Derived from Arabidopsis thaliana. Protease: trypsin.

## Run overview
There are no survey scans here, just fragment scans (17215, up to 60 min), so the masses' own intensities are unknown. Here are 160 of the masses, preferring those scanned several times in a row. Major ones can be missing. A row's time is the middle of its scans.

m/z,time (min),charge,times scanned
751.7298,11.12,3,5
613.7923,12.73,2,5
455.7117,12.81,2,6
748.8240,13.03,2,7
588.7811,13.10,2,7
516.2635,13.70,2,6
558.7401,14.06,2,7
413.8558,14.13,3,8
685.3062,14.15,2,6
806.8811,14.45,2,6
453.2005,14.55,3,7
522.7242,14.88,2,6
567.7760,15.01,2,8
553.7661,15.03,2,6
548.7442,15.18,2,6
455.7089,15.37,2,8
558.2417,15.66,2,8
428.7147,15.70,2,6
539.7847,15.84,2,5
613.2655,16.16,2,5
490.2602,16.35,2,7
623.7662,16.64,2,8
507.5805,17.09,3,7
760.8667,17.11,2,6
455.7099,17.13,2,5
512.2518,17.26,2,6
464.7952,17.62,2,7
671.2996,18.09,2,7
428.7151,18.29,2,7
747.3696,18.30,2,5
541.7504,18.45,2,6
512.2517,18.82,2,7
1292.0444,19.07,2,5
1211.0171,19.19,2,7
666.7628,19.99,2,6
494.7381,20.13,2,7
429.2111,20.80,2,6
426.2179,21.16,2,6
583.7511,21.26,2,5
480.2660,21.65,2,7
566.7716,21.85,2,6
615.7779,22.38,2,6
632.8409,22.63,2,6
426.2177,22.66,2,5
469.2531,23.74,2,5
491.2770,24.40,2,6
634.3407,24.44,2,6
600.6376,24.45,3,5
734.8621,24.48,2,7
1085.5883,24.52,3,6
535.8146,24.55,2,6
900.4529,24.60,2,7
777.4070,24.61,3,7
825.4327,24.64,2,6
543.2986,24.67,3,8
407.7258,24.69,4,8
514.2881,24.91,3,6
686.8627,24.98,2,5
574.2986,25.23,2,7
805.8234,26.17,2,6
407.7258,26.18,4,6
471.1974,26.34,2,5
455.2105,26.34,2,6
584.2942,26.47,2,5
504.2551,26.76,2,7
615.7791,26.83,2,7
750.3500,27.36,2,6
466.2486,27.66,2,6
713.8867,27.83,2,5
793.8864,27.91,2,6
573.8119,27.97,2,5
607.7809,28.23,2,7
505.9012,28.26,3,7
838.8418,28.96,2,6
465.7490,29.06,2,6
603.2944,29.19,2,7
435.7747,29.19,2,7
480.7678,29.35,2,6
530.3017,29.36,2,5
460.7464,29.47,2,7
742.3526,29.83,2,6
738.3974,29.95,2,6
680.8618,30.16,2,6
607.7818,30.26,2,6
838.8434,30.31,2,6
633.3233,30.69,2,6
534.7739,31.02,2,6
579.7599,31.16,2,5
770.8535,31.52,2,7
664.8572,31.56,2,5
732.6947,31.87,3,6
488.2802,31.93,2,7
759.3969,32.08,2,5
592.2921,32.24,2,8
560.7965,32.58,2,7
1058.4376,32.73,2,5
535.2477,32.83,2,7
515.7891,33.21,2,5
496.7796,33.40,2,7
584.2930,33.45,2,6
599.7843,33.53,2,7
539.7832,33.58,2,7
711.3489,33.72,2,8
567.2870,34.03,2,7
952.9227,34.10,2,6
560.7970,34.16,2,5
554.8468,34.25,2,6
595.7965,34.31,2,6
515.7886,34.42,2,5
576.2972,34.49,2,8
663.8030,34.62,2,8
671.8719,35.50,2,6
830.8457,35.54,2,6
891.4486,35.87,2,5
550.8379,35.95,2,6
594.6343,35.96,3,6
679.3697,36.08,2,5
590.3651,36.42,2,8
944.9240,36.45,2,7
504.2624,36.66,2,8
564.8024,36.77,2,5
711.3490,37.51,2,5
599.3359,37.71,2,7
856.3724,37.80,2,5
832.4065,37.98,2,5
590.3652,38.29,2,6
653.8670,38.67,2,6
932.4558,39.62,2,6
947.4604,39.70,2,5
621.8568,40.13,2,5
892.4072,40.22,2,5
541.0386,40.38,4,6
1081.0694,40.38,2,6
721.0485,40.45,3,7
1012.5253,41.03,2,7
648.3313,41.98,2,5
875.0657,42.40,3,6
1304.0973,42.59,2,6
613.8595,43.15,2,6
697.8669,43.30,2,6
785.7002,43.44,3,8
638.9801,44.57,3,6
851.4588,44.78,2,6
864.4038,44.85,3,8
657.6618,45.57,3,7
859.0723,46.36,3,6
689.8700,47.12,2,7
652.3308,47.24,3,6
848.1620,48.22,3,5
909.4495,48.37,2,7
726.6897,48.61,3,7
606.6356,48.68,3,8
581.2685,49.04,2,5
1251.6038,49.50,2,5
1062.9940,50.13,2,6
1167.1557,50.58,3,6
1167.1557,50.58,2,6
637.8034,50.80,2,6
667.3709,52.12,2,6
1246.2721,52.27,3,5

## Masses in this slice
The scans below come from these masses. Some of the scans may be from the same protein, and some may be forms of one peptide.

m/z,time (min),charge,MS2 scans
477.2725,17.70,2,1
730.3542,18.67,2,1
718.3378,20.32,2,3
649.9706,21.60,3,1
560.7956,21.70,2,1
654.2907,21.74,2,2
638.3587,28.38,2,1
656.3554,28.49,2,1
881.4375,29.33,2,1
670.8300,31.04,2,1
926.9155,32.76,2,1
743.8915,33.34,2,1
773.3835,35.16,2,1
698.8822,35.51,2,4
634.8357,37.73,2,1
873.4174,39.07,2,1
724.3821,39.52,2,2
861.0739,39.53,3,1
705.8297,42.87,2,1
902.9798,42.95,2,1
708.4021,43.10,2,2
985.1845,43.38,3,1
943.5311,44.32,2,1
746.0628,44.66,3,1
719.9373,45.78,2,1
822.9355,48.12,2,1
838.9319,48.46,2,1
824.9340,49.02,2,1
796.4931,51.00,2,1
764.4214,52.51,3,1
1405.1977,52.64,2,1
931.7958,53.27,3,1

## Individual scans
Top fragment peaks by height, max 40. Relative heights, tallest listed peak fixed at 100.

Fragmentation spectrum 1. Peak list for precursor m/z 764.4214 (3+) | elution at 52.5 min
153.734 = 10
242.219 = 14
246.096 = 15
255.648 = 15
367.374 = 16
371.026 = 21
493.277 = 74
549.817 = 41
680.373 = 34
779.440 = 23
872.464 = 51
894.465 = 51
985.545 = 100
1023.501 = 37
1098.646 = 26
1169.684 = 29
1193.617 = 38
Suggested sequence: RQTELPFLLAVEDVFSITGR, probability 0.90
From: Elongation factor Tu, chloroplastic (TUFA, P17745)
Fragment annotation:
  985.545 b(8)
  493.277 b(8)++
  894.465 y(8)
  872.464 b(7)
  549.817 b(9)++
  1193.617 y(11)
  1023.501 y(9)
  680.373 y(6)
  779.440 y(7)

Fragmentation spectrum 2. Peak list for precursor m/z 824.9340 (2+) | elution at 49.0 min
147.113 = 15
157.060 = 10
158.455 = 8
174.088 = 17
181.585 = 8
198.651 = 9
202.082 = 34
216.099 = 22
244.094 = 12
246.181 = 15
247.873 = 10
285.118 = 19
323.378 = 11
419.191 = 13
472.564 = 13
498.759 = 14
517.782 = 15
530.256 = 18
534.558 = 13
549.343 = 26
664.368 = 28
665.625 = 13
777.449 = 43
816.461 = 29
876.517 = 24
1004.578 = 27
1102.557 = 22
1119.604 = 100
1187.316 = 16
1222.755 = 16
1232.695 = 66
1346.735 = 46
Suggested sequence: NSTNIDQVIDW[Trp->Kynurenin]LVK, probability 0.90
From: ADP-ribosylation factor-like protein 8a (ARL8A, Q8VY57) (or a close relative)
Fragment annotation:
  1119.604 y(9)
  1232.695 y(10)
  1346.735 y(11)
  777.449 y(6)
  202.082 b(2)
  664.368 y(5)
  1004.578 y(8)
  549.343 y(4)
  876.517 y(7)
  216.099 int TN
  285.118 b(3)-H2O
  530.256 b(5)
  174.088 a(2)
  246.181 y(2)
  147.113 y(1)
  419.191 int IDW[Trp->Kynurenin]
  244.094 int DQ

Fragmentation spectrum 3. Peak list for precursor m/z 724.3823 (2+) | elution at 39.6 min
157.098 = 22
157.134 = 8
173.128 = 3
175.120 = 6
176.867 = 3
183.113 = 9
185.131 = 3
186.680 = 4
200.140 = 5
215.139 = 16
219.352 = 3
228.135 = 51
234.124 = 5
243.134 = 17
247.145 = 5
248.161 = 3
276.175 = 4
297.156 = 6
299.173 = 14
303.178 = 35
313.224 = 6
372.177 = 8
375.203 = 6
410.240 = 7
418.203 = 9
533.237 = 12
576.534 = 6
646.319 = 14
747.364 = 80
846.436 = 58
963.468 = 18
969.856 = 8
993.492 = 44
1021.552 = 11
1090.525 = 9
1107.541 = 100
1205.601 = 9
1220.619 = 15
Suggested sequence: GVAINFVTLDDQR, probability 0.99
From: Eukaryotic initiation factor 4A-2 (TIF4A-2, P41377)
Fragment annotation:
  1107.541 y(9)
  747.364 y(6)
  846.436 y(7)
  228.135 b(3)
  993.492 y(8)
  303.178 y(2)
  157.098 b(2)
  215.139 int TL
  1220.619 y(10)
  299.173 int AIN
  646.319 y(5)
  533.237 y(4)
  418.203 y(3)
  1090.525 y(9)-NH3
  157.134 int AI-CO
  175.120 y(1)
  375.203 int INF
  200.140 a(3)
  247.145 int FV
  185.131 int AI

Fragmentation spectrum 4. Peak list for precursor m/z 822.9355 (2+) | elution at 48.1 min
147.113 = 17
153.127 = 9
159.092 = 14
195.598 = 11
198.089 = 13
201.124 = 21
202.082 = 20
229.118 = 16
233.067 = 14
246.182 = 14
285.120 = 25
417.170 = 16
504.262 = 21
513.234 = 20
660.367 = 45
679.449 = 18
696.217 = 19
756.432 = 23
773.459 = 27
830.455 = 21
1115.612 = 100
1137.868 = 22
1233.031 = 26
Relative to scan 2, this peptide measures about 4.00 Da lighter. Shared peaks include scan 2's b(2), y(1) and y(2). Shifted by that mass: that scan's y(5) to 660.367, y(6) to 773.459, y(9) to 1115.612.
Suggested sequence: NSTNIDQVIDWLVK, probability 0.99
From: ADP-ribosylation factor-like protein 8a (ARL8A, Q8VY57) (or a close relative)
Fragment annotation:
  1115.612 y(9)
  660.367 y(5)
  773.459 y(6)
  285.120 b(3)-H2O
  756.432 y(6)-NH3
  201.124 int ID-CO
  202.082 b(2)
  513.234 b(5)-NH3
  147.113 y(1)
  229.118 int ID
  417.170 b(4)
  246.182 y(2)
  159.092 imm(W)

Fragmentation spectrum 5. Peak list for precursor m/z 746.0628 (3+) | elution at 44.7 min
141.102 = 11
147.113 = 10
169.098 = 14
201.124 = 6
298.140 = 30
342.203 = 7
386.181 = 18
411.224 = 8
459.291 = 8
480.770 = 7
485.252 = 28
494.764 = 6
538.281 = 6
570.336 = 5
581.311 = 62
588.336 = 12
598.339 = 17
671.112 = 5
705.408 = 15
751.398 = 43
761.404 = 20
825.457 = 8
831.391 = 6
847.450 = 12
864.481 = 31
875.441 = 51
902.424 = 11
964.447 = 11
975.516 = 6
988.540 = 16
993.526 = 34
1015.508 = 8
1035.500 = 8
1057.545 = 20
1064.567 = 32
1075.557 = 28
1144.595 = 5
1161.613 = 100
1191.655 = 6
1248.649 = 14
Suggested sequence: FTHVLYNLSPAELYEQAIK, probability 0.99
From: Phosphoenolpyruvate carboxykinase (ATP) 1 (PCK1, Q9T074)
Fragment annotation:
  1161.613 y(10)
  581.311 y(10)++
  875.441 b(7)
  751.398 y(6)
  993.526 y(8)
  1064.567 y(9)
  864.481 y(7)
  298.140 int PAE
  485.252 b(4)
  1075.557 b(9)
  761.404 b(6)
  1057.545 b(9)-H2O
  386.181 b(3)
  598.339 b(5)
  988.540 b(8)
  1248.649 y(11)
  169.098 int PA
  847.450 y(7)-NH3
  588.336 y(5)
  141.102 int PA-CO
  147.113 y(1)
  459.291 y(4)
  411.224 int PAEL
  975.516 y(8)-H2O
  538.281 b(9)++
  201.124 int LS
  494.764 b(8)++
  1144.595 y(10)-NH3
  570.336 a(5)

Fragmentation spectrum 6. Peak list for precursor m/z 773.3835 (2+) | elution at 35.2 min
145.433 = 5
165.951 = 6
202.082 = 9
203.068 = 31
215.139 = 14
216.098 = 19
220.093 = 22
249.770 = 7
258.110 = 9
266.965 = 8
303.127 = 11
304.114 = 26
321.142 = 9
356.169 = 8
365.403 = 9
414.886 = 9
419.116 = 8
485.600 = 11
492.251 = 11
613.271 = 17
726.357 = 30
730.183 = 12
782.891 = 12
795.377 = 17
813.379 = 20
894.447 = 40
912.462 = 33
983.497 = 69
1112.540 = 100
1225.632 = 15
Suggested sequence: AFHEQLSVAEITNS, probability 0.99
From: Tubulin alpha-6 chain (TUBA6, P29511) (or a close relative)
Fragment annotation:
  1112.540 b(10)
  983.497 b(9)
  894.447 b(8)-H2O
  912.462 b(8)
  203.068 y(2)-NH3
  726.357 b(6)
  304.114 y(3)-NH3
  220.093 y(2)
  813.379 b(7)
  216.098 int TN
  613.271 b(5)
  795.377 b(7)-H2O
  1225.632 b(11)
  215.139 int IT
  303.127 y(3)-H2O
  492.251 b(9)++
  202.082 y(2)-H2O
  258.110 int EQ
  321.142 y(3)
  356.169 b(3)

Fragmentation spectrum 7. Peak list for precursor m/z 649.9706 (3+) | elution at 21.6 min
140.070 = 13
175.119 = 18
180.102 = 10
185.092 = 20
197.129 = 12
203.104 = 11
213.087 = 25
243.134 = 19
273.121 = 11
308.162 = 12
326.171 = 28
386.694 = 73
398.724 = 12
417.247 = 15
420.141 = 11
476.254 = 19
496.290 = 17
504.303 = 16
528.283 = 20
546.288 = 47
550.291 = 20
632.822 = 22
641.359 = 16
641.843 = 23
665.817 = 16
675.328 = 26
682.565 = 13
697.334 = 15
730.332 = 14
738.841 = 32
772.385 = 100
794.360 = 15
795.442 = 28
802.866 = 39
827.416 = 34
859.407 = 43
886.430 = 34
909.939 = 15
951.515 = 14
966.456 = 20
Suggested sequence: ETLEEQGM[Oxidation]KNPEEIER, probability 0.99
From: Protein RRC1 (RRC1, Q9C5J3)
Fragment annotation:
  772.385 y(6)
  386.694 y(6)++
  546.288 y(4)
  859.407 y(14)++
  802.866 y(13)++
  886.430 y(7)
  326.171 b(3)-H2O
  675.328 y(5)
  213.087 b(2)-H2O
  528.283 y(4)-H2O
  243.134 int LE
  175.119 y(1)
  909.939 y(15)++
  794.360 y(13)-NH3++
  417.247 y(3)
  730.332 b(6)
  203.104 a(2)

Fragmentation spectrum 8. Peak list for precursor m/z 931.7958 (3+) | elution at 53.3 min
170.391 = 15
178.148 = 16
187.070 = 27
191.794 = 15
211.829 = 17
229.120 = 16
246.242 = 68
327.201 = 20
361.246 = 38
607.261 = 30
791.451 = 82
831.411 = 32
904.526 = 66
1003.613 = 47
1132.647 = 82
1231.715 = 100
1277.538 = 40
Suggested sequence: EAMGFALDNADAAGEVVEVLTESLTLK, probability 0.90
From: Protein RRC1 (RRC1, Q9C5J3)
Fragment annotation:
  1231.715 y(11)
  1132.647 y(10)
  791.451 y(7)
  904.526 y(8)
  1003.613 y(9)
  1277.538 b(13)
  361.246 y(3)
  607.261 b(6)
  187.070 int AD
  229.120 int LD

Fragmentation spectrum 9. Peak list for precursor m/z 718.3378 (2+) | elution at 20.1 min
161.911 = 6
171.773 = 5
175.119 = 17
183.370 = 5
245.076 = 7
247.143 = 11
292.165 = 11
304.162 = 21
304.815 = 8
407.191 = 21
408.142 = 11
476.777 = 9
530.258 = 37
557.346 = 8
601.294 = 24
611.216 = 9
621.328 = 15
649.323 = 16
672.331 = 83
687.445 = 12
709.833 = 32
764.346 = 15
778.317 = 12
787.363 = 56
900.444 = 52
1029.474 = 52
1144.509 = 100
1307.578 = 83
Suggested sequence: KYDEIDAAPEER, probability 0.99
From: Elongation factor Tu, chloroplastic (TUFA, P17745)
Fragment annotation:
  1144.509 y(10)
  1307.578 y(11)
  672.331 y(6)
  787.363 y(7)
  900.444 y(8)
  530.258 y(4)
  601.294 y(5)
  304.162 y(2)
  407.191 b(3)
  175.119 y(1)
  649.323 b(5)
  764.346 b(6)
  621.328 a(5)
  292.165 b(2)
  408.142 int YDE
  245.076 int DE

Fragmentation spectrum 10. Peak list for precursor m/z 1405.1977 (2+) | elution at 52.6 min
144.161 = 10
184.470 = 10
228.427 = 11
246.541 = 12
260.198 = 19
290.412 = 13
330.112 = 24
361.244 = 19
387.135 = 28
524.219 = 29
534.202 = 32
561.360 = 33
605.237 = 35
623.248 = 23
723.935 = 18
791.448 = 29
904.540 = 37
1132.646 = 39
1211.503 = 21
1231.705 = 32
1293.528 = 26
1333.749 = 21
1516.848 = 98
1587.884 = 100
Compared with scan 8, this peptide measures about 16.02 Da heavier. The peaks in common include that scan's y(3), y(7), y(8), y(10) and y(11). Moved by the same mass: that scan's b(13) to 1293.528.
Suggested sequence: EAM[Oxidation]GFALDNADAAGEVVEVLTESLTLK, probability 0.90
From: Protein RRC1 (RRC1, Q9C5J3)
Fragment annotation:
  1587.884 y(15)
  1516.848 y(14)
  1132.646 y(10)
  904.540 y(8)
  605.237 b(6)-H2O
  561.360 y(5)
  534.202 b(5)-H2O
  1231.705 y(11)
  791.448 y(7)
  387.135 b(4)-H2O
  1293.528 b(13)
  330.112 b(3)-H2O
  623.248 b(6)
  260.198 y(2)
  361.244 y(3)

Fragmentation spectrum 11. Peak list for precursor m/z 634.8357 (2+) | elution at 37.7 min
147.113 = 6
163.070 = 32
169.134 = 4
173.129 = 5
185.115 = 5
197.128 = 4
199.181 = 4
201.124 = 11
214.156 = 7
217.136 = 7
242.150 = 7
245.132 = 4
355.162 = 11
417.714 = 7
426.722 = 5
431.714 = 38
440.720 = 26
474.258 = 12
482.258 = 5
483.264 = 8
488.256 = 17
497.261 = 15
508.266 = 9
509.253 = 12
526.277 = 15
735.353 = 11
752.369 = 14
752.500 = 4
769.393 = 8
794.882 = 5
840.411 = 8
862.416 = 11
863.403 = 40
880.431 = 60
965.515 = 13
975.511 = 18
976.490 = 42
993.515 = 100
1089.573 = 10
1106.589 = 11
Suggested sequence: QLFHPEQLISG, probability 0.99
From: Tubulin alpha-6 chain (TUBA6, P29511) (or a close relative)
Fragment annotation:
  993.515 b(8)
  880.431 b(7)
  976.490 b(8)-NH3
  863.403 b(7)-NH3
  431.714 b(7)-H2O++
  163.070 y(2)
  440.720 b(7)++
  975.511 b(8)-H2O
  488.256 b(8)-H2O++
  497.261 b(8)++
  526.277 b(4)
  752.369 b(6)
  965.515 a(8)
  509.253 b(4)-NH3
  1106.589 b(9)
  355.162 int PEQ
  735.353 b(6)-NH3
  201.124 int IS
  862.416 b(7)-H2O
  1089.573 b(9)-NH3
  508.266 b(4)-H2O
  214.156 a(2)
  242.150 b(2)
  173.129 int IS-CO

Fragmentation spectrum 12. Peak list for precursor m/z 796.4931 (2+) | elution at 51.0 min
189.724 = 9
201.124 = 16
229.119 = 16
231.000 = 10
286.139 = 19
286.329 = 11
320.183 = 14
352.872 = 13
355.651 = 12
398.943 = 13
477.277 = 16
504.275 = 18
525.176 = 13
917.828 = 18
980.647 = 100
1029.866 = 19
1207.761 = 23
Suggested sequence: DIGVNLPILLNAIVK, probability 0.90
From: Threonylcarbamoyladenosine tRNA methylthiotransferase (AT9943_LOCUS5275, A0A7G2E6R5)
Fragment annotation:
  980.647 y(9)
  1207.761 y(11)
  286.139 b(3)
  229.119 b(2)
  201.124 a(2)

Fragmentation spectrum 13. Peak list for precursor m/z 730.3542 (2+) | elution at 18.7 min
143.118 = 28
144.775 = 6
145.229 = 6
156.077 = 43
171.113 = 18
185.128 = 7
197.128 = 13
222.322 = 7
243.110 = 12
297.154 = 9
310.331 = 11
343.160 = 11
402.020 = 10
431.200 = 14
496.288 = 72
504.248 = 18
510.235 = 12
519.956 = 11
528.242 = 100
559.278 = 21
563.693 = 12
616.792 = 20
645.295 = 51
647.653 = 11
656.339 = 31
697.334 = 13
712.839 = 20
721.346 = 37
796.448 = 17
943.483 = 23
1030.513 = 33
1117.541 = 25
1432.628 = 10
Suggested sequence: GLGDSSSSLKPTSSH, probability 0.99
From: alpha,alpha-trehalose-phosphate synthase (UDP-forming) (AN1_LOCUS6063, A0A654EMT0)
Fragment annotation:
  528.242 y(5)
  645.295 y(13)++
  156.077 y(1)
  721.346 precursor-H2O++
  1030.513 y(10)
  656.339 y(6)
  143.118 a(2)
  1117.541 y(11)
  943.483 y(9)
  559.278 y(11)++
  616.792 y(12)++
  171.113 b(2)
  510.235 y(5)-H2O
  243.110 y(2)
  343.160 b(4)

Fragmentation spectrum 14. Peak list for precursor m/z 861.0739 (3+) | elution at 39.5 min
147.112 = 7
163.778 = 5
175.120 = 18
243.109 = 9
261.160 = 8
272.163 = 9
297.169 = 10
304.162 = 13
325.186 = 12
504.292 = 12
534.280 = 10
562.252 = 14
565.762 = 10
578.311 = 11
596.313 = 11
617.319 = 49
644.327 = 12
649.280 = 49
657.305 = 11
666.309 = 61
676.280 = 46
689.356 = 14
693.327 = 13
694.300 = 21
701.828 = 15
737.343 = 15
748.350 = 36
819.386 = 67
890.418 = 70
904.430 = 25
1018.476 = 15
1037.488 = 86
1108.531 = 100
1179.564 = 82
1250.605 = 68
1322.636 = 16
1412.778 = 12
Suggested sequence: RS[Phospho]APTTPINQNAAAAFAAVSEEER, probability 0.80; else RSAPTT[Phospho]PINQNAAAAFAAVSEEER, probability 0.10
The peaks do not settle the modification site.
From: Phosphoenolpyruvate carboxykinase (ATP) 1 (PCK1, Q9T074)
Fragment annotation for the leading candidate:
  1108.531 y(10)
  1037.488 y(9)
  1179.564 y(11)
  890.418 y(8)
  1250.605 y(12)
  819.386 y(7)
  666.309 b(12)++
  617.319 b(12)-H3PO4++
  649.280 y(5)
  676.280 b(6)-H2O
  748.350 y(6)
  904.430 b(8)
  694.300 b(6)
  175.120 y(1)
  1018.476 b(9)
  701.828 b(13)++
  737.343 b(14)++
  562.252 y(4)
  304.162 y(2)
  325.186 int PIN
  657.305 b(12)-H2O++
  596.313 b(6)-H3PO4
  297.169 b(3)-H3PO4
  243.109 int NQ

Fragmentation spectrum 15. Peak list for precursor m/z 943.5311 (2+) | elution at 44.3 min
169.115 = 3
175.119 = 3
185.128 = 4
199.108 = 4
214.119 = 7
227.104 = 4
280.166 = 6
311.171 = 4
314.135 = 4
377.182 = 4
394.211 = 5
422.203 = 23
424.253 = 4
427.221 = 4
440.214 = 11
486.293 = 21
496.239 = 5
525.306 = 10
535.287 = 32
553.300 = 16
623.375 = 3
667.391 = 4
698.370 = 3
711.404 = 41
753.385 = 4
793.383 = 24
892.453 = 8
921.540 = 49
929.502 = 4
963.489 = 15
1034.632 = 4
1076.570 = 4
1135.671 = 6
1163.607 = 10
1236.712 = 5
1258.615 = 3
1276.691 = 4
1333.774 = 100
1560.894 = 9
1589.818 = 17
Suggested sequence: EPVNLPTTIPIPQPELK, probability 0.99
From: Protein RRC1 (RRC1, Q9C5J3)
Fragment annotation:
  1333.774 y(12)
  921.540 y(8)
  711.404 y(6)
  535.287 b(5)-H2O
  422.203 b(4)-H2O
  486.293 y(4)
  553.300 b(5)
  440.214 b(4)
  525.306 a(5)
  1560.894 y(14)
  214.119 int VN
  1135.671 y(10)
  1236.712 y(11)
  424.253 int PVNL
  667.391 y(12)++
  1034.632 y(9)
  227.104 b(2)
  199.108 a(2)
  311.171 int PVN
  623.375 int PTTIPI

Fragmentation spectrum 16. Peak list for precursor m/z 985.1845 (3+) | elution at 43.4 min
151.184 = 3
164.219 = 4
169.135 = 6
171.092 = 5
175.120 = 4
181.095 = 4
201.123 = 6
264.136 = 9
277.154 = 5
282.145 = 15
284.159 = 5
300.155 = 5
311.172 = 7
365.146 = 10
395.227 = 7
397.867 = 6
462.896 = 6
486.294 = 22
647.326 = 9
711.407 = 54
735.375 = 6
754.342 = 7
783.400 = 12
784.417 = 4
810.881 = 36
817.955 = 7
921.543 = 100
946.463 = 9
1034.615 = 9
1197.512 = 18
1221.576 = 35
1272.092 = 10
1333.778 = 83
Against scan 15, the neutral mass is about 1067.48 Da heavier. Recurring here: scan 15's y(4), y(6), y(8) and y(12).
Suggested sequence: NSYAEVEM[Oxidation]KEPVNLPTTIPIPQPELK, probability 0.90
From: Protein RRC1 (RRC1, Q9C5J3)
Fragment annotation:
  921.543 y(8)
  1333.778 y(12)
  711.407 y(6)
  810.881 b(14)++
  486.294 y(4)
  1197.512 b(10)
  282.145 int AEV-H2O
  365.146 b(3)
  754.342 b(13)++
  311.172 int PVN
  300.155 int AEV

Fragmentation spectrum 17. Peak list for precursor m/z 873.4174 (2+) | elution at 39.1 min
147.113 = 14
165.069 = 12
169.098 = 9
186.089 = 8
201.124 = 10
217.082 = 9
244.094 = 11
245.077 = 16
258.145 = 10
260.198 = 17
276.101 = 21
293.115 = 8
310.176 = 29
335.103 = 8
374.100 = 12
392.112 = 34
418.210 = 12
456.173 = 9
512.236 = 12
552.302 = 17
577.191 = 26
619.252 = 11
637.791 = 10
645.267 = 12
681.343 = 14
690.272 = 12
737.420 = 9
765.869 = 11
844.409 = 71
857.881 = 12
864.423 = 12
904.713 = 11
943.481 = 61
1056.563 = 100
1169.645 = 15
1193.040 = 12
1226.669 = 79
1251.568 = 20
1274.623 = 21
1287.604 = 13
Suggested sequence: DEM[Oxidation]QGIIVYEYELK, probability 0.99
From: Protein RRC1 (RRC1, Q9C5J3)
Fragment annotation:
  1056.563 y(8)
  1226.669 y(10)
  844.409 y(6)
  943.481 y(7)
  392.112 b(3)
  577.191 b(5)
  276.101 int M[Oxidation]Q
  260.198 y(2)
  552.302 y(4)
  245.077 b(2)
  1169.645 y(9)
  681.343 y(5)
  147.113 y(1)
  374.100 b(3)-H2O
  864.423 precursor-H2O++
  690.272 b(6)
  456.173 b(4)-CH4SO
  217.082 a(2)
  293.115 int YE
  186.089 int QG

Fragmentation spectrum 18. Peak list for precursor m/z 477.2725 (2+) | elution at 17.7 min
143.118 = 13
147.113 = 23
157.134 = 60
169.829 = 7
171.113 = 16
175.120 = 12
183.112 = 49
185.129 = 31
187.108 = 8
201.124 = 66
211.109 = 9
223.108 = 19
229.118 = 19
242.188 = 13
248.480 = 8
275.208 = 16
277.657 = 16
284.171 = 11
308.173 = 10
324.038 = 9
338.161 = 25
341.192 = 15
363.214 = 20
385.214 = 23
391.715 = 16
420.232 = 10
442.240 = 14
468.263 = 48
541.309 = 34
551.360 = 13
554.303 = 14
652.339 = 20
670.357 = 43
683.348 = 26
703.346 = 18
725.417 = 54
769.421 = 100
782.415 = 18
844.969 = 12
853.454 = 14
Suggested sequence: AIVEVTGHK, probability 0.99
From: hypothetical protein (AT9943_LOCUS20785, A0A7G2FF59)
Fragment annotation:
  769.421 y(7)
  201.124 int VT
  157.134 a(2)
  183.112 int VT-H2O
  670.357 y(6)
  541.309 y(5)
  185.129 b(2)
  385.214 y(7)++
  147.113 y(1)
  652.339 y(6)-H2O
  229.118 int VE
  341.192 y(3)
  442.240 y(4)
  284.171 y(2)
  211.109 int VE-H2O

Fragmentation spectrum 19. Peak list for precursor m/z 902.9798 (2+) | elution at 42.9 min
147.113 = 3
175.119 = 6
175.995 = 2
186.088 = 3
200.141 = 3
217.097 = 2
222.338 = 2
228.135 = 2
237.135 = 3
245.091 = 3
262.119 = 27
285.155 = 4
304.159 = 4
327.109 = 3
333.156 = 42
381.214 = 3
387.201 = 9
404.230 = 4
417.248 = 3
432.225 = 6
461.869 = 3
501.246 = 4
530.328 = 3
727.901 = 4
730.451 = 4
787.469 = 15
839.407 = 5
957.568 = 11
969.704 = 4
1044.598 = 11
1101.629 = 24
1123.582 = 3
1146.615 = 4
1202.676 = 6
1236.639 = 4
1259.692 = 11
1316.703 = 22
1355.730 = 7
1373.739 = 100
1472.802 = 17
Suggested sequence: FNAVGGGTGSGLGSLLLER, probability 0.99
From: Tubulin alpha-6 chain (TUBA6, P29511) (or a close relative)
Fragment annotation:
  1373.739 y(15)
  333.156 b(3)
  262.119 b(2)
  1101.629 y(11)
  1316.703 y(14)
  1472.802 y(16)
  787.469 y(7)
  957.568 y(9)
  1259.692 y(13)
  1044.598 y(10)
  1355.730 y(15)-H2O
  175.119 y(1)
  1202.676 y(12)
  432.225 b(4)
  404.230 a(4)
  730.451 y(6)
  304.159 y(2)
  285.155 int NAV
  727.901 y(16)-H2O++
  417.248 y(3)
  530.328 y(4)
  245.091 b(2)-NH3
  186.088 int NA
  228.135 int AVG

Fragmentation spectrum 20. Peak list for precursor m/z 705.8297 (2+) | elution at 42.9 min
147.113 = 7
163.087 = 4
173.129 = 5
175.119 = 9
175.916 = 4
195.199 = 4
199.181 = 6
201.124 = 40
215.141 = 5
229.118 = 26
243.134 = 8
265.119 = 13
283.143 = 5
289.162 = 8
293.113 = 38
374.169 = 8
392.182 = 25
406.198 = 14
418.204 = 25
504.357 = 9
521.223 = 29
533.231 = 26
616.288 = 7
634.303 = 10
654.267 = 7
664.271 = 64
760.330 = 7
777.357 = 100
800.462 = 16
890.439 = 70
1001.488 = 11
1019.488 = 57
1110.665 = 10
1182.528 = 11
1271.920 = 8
Suggested sequence: DLYEILMDENR, probability 0.99
From: Aha1 domain-containing protein (MEC18.18, Q9LHL7)
Fragment annotation:
  777.357 y(6)
  890.439 y(7)
  664.271 y(5)
  1019.488 y(8)
  201.124 a(2)
  293.113 int YE
  521.223 b(4)
  533.231 y(4)
  229.118 b(2)
  392.182 b(3)
  418.204 y(3)
  406.198 int LYE
  265.119 int YE-CO
  634.303 b(5)
  175.119 y(1)
  374.169 b(3)-H2O
  243.134 int EI
  289.162 y(2)
  760.330 y(6)-NH3
  215.141 int EI-CO

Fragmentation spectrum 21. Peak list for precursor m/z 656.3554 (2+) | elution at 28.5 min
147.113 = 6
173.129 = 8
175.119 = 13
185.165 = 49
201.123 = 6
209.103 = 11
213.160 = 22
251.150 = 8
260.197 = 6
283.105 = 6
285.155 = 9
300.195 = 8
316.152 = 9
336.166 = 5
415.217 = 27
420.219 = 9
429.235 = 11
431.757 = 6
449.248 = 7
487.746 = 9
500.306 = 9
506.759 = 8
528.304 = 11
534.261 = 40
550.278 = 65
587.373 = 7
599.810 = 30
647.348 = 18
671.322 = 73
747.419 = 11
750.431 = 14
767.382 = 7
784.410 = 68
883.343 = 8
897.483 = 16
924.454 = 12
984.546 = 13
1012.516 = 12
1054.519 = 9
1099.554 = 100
Suggested sequence: LVSDILHNSSAR, probability 0.85; else LVSDIIHNSSAR, probability 0.10
These differ only by I and L, which have the same mass.
From: Protein RRC1 (RRC1, Q9C5J3) (or a close relative)
Fragment annotation for the leading candidate:
  1099.554 y(10)
  671.322 y(6)
  784.410 y(7)
  550.278 y(10)++
  185.165 a(2)
  534.261 y(5)
  599.810 y(11)++
  415.217 b(4)
  213.160 b(2)
  647.348 precursor-H2O++
  897.483 y(8)
  175.119 y(1)
  1012.516 y(9)
  429.235 int SDIL
  528.304 b(5)
  500.306 a(5)
  316.152 int SDI
  420.219 y(4)
  506.759 y(9)++
  251.150 int LH
  300.195 b(3)
  449.248 y(8)++
  767.382 y(7)-NH3
  336.166 y(6)++

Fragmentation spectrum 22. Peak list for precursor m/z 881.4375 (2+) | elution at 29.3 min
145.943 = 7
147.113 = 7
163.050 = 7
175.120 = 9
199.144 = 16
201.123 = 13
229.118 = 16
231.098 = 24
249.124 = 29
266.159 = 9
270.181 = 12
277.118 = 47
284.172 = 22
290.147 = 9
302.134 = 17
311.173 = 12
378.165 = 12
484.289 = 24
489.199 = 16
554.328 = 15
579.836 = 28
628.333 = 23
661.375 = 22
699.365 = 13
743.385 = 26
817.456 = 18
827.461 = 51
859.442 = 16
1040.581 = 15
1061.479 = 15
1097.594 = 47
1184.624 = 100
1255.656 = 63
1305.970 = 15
Suggested sequence: FETEASGNVTLETVHK, probability 0.99
From: Nicotinate-nucleotide pyrophosphorylase [carboxylating], chloroplastic (QPT, Q9ZU32)
Fragment annotation:
  1184.624 y(11)
  1255.656 y(12)
  827.461 y(7)
  277.118 b(2)
  1097.594 y(10)
  249.124 a(2)
  743.385 y(14)++
  231.098 int ET
  484.289 y(4)
  628.333 y(12)++
  284.172 y(2)
  302.134 int TEA
  489.199 b(4)-H2O
  1040.581 y(9)
  201.123 int VT
  378.165 b(3)
  266.159 y(2)-H2O
  147.113 y(1)

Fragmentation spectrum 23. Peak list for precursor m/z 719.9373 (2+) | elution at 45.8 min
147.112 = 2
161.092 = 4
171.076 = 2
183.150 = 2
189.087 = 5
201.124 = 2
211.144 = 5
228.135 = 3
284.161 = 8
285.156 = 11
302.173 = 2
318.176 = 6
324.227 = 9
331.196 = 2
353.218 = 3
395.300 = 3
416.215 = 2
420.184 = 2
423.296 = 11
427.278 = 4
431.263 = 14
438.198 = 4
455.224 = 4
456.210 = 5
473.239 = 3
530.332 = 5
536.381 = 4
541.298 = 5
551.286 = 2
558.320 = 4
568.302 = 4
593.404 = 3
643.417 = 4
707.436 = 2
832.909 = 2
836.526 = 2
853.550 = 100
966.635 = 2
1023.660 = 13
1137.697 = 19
Suggested sequence: TSLNGIPLLVLGNK, probability 0.99
From: ADP-ribosylation factor-like protein 8a (ARL8A, Q8VY57) (or a close relative)
Fragment annotation:
  853.550 y(8)
  1137.697 y(11)
  431.263 y(4)
  1023.660 y(10)
  423.296 int PLLV
  285.156 int LNG
  324.227 int IPL
  284.161 b(3)-H2O
  318.176 y(3)
  211.144 int IP
  530.332 y(5)
  456.210 b(5)-NH3
  189.087 b(2)
  161.092 a(2)
  568.302 b(6)-H2O
  455.224 b(5)-H2O
  643.417 y(6)
  536.381 int PLLVL
  427.278 y(8)++
  593.404 int PLLVLG
  473.239 b(5)
  228.135 int LN
  171.076 b(2)-H2O
  183.150 int IP-CO
  966.635 y(9)
  836.526 y(8)-NH3
  201.124 int SL
  416.215 b(4)
  147.112 y(1)
  302.173 b(3)

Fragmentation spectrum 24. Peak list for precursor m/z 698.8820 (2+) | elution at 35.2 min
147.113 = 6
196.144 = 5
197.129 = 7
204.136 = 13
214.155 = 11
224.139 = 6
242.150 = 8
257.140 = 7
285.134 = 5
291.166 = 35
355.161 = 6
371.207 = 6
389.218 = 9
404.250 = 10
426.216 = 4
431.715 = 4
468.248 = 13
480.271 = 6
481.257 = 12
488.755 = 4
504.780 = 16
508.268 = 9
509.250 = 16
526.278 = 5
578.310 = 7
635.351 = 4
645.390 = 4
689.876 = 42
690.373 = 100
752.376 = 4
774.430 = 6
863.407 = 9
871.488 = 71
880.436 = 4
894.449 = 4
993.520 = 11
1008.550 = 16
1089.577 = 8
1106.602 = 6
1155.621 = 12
Relative to scan 11, the neutral mass is about 128.09 Da heavier. Shared peaks include scan 11's b(2), b(4), b(6), b(7), b(8) and b(9). Shifted by that mass: that scan's y(2) to 291.166 (y(3) here).
Suggested sequence: QLFHPEQLISGK, probability 0.99
From: Tubulin alpha-6 chain (TUBA6, P29511) (or a close relative)
Fragment annotation:
  690.373 precursor-NH3++
  871.488 y(8)
  689.876 precursor-H2O++
  291.166 y(3)
  509.250 b(4)-NH3
  1008.550 y(9)
  504.780 y(9)++
  204.136 y(2)
  468.248 int PEQL
  1155.621 y(10)
  214.155 a(2)
  993.520 b(8)
  404.250 y(4)
  508.268 b(4)-H2O
  389.218 b(3)
  863.407 b(7)-NH3
  242.150 b(2)
  1089.577 b(9)-NH3
  257.140 int FH-CO
  578.310 y(10)++
  224.139 b(2)-H2O
  147.113 y(1)
  371.207 b(3)-H2O
  355.161 int PEQ
  1106.602 b(9)
  774.430 y(7)
  526.278 b(4)
  285.134 int FH
  488.755 b(8)-NH3++
  431.715 b(7)-H2O++
  752.376 b(6)
  645.390 y(6)
  880.436 b(7)

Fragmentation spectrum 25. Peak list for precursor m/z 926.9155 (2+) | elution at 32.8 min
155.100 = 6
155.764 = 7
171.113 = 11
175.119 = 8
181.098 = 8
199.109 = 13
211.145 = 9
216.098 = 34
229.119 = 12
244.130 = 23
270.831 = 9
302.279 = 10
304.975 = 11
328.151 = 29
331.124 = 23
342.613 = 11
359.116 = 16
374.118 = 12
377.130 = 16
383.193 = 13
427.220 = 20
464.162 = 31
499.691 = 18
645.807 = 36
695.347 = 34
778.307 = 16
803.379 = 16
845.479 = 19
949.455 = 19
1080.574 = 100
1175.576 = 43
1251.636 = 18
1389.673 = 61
Suggested sequence: no reliable match

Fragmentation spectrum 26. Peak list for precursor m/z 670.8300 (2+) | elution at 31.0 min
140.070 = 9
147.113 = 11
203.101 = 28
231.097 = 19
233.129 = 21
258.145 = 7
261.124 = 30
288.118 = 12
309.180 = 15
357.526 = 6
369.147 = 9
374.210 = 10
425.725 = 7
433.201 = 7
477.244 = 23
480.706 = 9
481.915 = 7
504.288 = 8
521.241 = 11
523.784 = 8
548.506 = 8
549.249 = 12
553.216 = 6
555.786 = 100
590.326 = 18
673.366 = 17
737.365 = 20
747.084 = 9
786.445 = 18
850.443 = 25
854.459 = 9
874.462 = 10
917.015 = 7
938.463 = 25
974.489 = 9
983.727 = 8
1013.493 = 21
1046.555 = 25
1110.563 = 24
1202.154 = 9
Suggested sequence: TEPYIM[Oxidation]ITGSGR, probability 0.99
From: Protein RRC1 (RRC1, Q9C5J3)
Fragment annotation:
  555.786 y(10)++
  261.124 int PY
  203.101 a(2)
  850.443 y(8)
  1110.563 y(10)
  477.244 y(5)
  233.129 int PY-CO
  1013.493 y(9)
  737.365 y(7)
  231.097 b(2)
  590.326 y(6)
  786.445 y(8)-CH4SO
  673.366 y(7)-CH4SO
  521.241 int PYIM[Oxidation]
  374.210 int PYI
  523.784 y(10)-CH4SO++
  425.725 y(8)++

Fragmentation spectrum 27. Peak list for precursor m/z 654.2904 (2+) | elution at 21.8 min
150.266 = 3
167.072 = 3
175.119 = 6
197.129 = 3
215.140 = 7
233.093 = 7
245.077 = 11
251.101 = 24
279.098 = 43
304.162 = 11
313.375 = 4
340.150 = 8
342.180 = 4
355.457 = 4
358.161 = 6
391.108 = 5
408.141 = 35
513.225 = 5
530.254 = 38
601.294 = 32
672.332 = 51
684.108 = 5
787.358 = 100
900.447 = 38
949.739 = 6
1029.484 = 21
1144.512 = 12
Relative to scan 9, the neutral mass is about 128.09 Da lighter. The peaks in common include scan 9's y(1), y(2), y(4), y(5), y(6), y(7), y(8) and y(10). Moved by the same mass: scan 9's b(3) to 279.098 (b(2) here).
Suggested sequence: YDEIDAAPEER, probability 0.99
From: Elongation factor Tu, chloroplastic (TUFA, P17745)
Fragment annotation:
  787.358 y(7)
  672.332 y(6)
  279.098 b(2)
  530.254 y(4)
  900.447 y(8)
  408.141 b(3)
  601.294 y(5)
  251.101 a(2)
  1029.484 y(9)
  1144.512 y(10)
  304.162 y(2)
  245.077 int DE
  340.150 int DEI-H2O
  358.161 int DEI
  175.119 y(1)

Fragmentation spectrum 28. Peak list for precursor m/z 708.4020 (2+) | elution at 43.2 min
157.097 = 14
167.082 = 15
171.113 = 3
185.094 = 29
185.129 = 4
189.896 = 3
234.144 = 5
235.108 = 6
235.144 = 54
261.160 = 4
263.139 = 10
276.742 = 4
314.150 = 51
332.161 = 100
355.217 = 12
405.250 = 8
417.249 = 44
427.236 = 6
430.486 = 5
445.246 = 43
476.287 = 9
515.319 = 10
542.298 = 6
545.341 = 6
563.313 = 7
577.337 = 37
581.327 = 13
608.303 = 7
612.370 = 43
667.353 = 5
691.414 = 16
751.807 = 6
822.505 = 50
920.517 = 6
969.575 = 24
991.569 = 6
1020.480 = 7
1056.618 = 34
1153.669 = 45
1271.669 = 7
Suggested sequence: YVPSFLPPPLASK, probability 0.99
From: Protein RRC1 (RRC1, Q9C5J3) (or a close relative)
Fragment annotation:
  332.161 int PSF
  235.144 a(2)
  314.150 int PSF-H2O
  822.505 y(8)
  1153.669 y(11)
  612.370 y(6)
  445.246 int PSFL
  577.337 y(11)++
  1056.618 y(10)
  185.094 int PS
  969.575 y(9)
  691.414 y(7)-H2O
  167.082 int PS-H2O
  157.097 int PS-CO
  355.217 y(7)++
  515.319 y(5)
  263.139 b(2)
  476.287 y(9)-H2O++
  405.250 int LPPP
  235.108 int SF
  542.298 int PSFLP
  234.144 y(2)
  185.129 int LA
  261.160 int FL

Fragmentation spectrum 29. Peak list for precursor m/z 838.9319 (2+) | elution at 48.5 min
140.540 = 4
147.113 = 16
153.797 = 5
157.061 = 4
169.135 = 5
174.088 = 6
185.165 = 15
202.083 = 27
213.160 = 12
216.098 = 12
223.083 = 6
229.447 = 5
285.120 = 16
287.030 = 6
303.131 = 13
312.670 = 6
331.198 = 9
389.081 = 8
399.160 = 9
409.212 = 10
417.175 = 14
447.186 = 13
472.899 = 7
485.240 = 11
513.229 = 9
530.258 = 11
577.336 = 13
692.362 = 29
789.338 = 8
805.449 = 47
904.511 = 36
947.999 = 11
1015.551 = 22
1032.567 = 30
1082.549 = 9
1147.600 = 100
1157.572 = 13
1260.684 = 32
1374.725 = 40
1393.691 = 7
Relative to scan 4, the neutral mass is about 31.99 Da heavier. The peaks in common include that scan's b(2), b(4) and y(1). Shifted by that mass: scan 4's y(5) to 692.362, y(6) to 805.449, y(9) to 1147.600.
Suggested sequence: NSTNIDQVIDW[Dioxidation]LVK, probability 0.85
From: ADP-ribosylation factor-like protein 8a (ARL8A, Q8VY57) (or a close relative)
Fragment annotation:
  1147.600 y(9)
  805.449 y(6)
  1374.725 y(11)
  904.511 y(7)
  1260.684 y(10)
  1032.567 y(8)
  692.362 y(5)
  202.083 b(2)
  1015.551 y(8)-NH3
  285.120 b(3)-H2O
  147.113 y(1)
  185.165 int VI-CO
  417.175 b(4)
  577.336 y(4)
  447.186 int IDW[Dioxidation]
  303.131 b(3)
  216.098 int TN
  213.160 int VI
  530.258 b(5)
  399.160 b(4)-H2O
  513.229 b(5)-NH3
  174.088 a(2)

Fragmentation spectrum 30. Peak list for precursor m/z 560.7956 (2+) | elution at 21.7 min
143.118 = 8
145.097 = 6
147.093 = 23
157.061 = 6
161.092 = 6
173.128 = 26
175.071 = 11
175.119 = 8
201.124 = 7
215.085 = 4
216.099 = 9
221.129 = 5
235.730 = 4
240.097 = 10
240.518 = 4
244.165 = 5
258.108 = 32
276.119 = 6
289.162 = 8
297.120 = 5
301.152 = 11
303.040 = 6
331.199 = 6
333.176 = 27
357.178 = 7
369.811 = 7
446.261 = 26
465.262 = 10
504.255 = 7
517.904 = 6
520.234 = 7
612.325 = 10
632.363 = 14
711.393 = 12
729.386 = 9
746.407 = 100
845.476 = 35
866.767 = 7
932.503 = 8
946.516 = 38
Suggested sequence: SSTVNSVIGEK, probability 0.99
From: Translocase of chloroplast 34, chloroplastic (TOC34, Q38906)
Fragment annotation:
  746.407 y(7)
  946.516 y(9)
  845.476 y(8)
  258.108 b(3)-H2O
  333.176 y(3)
  173.128 int TV-CO
  446.261 y(4)
  632.363 y(6)
  301.152 int VNS
  175.071 b(2)
  729.386 y(7)-NH3
  201.124 int TV
  357.178 b(4)-H2O
  157.061 b(2)-H2O
  276.119 b(3)

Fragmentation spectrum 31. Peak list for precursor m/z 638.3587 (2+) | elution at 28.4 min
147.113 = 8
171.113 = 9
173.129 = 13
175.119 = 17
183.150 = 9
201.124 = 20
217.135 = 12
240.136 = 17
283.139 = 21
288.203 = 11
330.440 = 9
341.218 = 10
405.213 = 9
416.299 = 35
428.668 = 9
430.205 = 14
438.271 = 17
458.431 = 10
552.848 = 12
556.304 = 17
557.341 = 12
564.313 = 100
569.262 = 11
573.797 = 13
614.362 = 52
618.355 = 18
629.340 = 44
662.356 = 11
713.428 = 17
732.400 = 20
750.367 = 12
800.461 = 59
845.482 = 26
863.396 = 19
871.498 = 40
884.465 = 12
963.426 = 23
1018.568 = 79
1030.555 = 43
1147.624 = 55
Suggested sequence: KEFASVGPTLAR, probability 0.99
From: Varicose-related protein (VCR, Q9LTT9)
Fragment annotation:
  1018.568 y(10)
  800.461 y(8)
  614.362 y(6)
  1030.555 b(10)
  871.498 y(9)
  240.136 b(2)-H2O
  713.428 y(7)
  175.119 y(1)
  557.341 y(5)
  662.356 b(6)
  405.213 b(3)
Likely co-fragmented peptide: FPGQLNSDLRK (2+), giving y(1) 147.113, y(3) 416.299, y(5) 618.355, y(6) 732.400, y(7) 845.482

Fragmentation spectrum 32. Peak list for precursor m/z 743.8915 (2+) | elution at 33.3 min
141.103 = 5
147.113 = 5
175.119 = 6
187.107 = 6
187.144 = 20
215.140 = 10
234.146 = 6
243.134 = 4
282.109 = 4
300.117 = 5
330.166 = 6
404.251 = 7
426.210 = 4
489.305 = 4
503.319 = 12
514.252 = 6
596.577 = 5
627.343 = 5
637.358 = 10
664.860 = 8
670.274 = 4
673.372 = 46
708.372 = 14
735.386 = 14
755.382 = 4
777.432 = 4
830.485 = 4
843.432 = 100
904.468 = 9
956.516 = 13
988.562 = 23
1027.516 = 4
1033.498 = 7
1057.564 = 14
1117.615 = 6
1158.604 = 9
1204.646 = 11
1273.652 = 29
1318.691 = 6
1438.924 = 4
Suggested sequence: APNSEGTLVDVGLSK, probability 0.99
From: hypothetical protein (AT9943_LOCUS19557, A0A7G2FF39)
Fragment annotation:
  988.562 y(10)
  708.372 y(14)++
  735.386 precursor-NH3++
  503.319 y(5)
  1204.646 y(12)
  404.251 y(4)
  1117.615 y(11)
  234.146 y(2)
  1318.691 y(13)
  147.113 y(1)
  141.103 a(2)

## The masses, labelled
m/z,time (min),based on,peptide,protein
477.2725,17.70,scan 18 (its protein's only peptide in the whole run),AIVEVTGHK,hypothetical protein (A0A7G2FF59) (rests on one peptide)
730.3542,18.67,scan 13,GLGDSSSSLKPTSSH,"alpha,alpha-trehalose-phosphate synthase (UDP-forming) (A0A654EMT0)"
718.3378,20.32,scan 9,KYDEIDAAPEER,TUFA
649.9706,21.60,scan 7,ETLEEQGM[Oxidation]KNPEEIER,RRC1
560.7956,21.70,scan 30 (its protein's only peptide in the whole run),SSTVNSVIGEK,TOC34 (rests on one peptide)
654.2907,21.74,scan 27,YDEIDAAPEER,TUFA
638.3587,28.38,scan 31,KEFASVGPTLAR,VCR
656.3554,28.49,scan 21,LVSDILHNSSAR,RRC1 (or a close relative)
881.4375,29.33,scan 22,FETEASGNVTLETVHK,QPT
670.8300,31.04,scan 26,TEPYIM[Oxidation]ITGSGR,RRC1
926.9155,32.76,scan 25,unknown,-
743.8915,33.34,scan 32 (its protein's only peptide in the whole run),APNSEGTLVDVGLSK,hypothetical protein (A0A7G2FF39) (rests on one peptide)
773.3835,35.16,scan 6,AFHEQLSVAEITNS,TUBA6 (or a close relative)
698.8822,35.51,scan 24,QLFHPEQLISGK,TUBA6 (or a close relative)
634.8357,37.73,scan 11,QLFHPEQLISG,TUBA6 (or a close relative)
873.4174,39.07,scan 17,DEM[Oxidation]QGIIVYEYELK,RRC1
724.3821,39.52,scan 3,GVAINFVTLDDQR,TIF4A-2
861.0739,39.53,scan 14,RS[Phospho]APTTPINQNAAAAFAAVSEEER (site uncertain),PCK1
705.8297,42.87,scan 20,DLYEILMDENR,MEC18.18
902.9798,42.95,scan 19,FNAVGGGTGSGLGSLLLER,TUBA6 (or a close relative)
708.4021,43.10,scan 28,YVPSFLPPPLASK,RRC1 (or a close relative)
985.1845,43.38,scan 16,NSYAEVEM[Oxidation]KEPVNLPTTIPIPQPELK,RRC1
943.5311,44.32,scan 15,EPVNLPTTIPIPQPELK,RRC1
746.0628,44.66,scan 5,FTHVLYNLSPAELYEQAIK,PCK1
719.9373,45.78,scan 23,TSLNGIPLLVLGNK,ARL8A (or a close relative)
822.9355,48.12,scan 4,NSTNIDQVIDWLVK,ARL8A (or a close relative)
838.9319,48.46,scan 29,NSTNIDQVIDW[Dioxidation]LVK,ARL8A (or a close relative)
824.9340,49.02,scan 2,NSTNIDQVIDW[Trp->Kynurenin]LVK,ARL8A (or a close relative)
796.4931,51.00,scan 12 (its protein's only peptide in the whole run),DIGVNLPILLNAIVK,Threonylcarbamoyladenosine tRNA methylthiotransferase (A0A7G2E6R5) (rests on one peptide)
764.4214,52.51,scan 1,RQTELPFLLAVEDVFSITGR,TUFA
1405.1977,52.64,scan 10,EAM[Oxidation]GFALDNADAAGEVVEVLTESLTLK,RRC1
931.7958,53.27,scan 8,EAMGFALDNADAAGEVVEVLTESLTLK,RRC1

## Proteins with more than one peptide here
- Scans 1, 9 and 27: 3 peptides of Elongation factor Tu, chloroplastic (TUFA, P17745). These scans cover residues 113-124 and 282-301 of its 476 residues.
- Scans 2, 4, 23 and 29: 2 peptides of ADP-ribosylation factor-like protein 8a (ARL8A, Q8VY57). These scans cover residues 117-130 and 165-178 of its 184 residues. Each could also come from a close relative.
- Scans 5 and 14: 2 peptides of Phosphoenolpyruvate carboxykinase (ATP) 1 (PCK1, Q9T074). These scans cover residues 61-84 and 148-166 of its 671 residues.
- Scans 6, 11, 19 and 24: 4 peptides of Tubulin alpha-6 chain (TUBA6, P29511). These scans cover residues 85-96, 138-156 and 281-294 of its 450 residues. Each could also come from a close relative.
- Scans 7, 8, 10, 15, 16, 17, 21, 26 and 28: 8 peptides of Protein RRC1 (RRC1, Q9C5J3). These scans cover residues 86-98, 241-254, 390-401, 461-487, 500-511, 701-726 and 811-826 of its 946 residues. 2 of the peptides could also come from a close relative.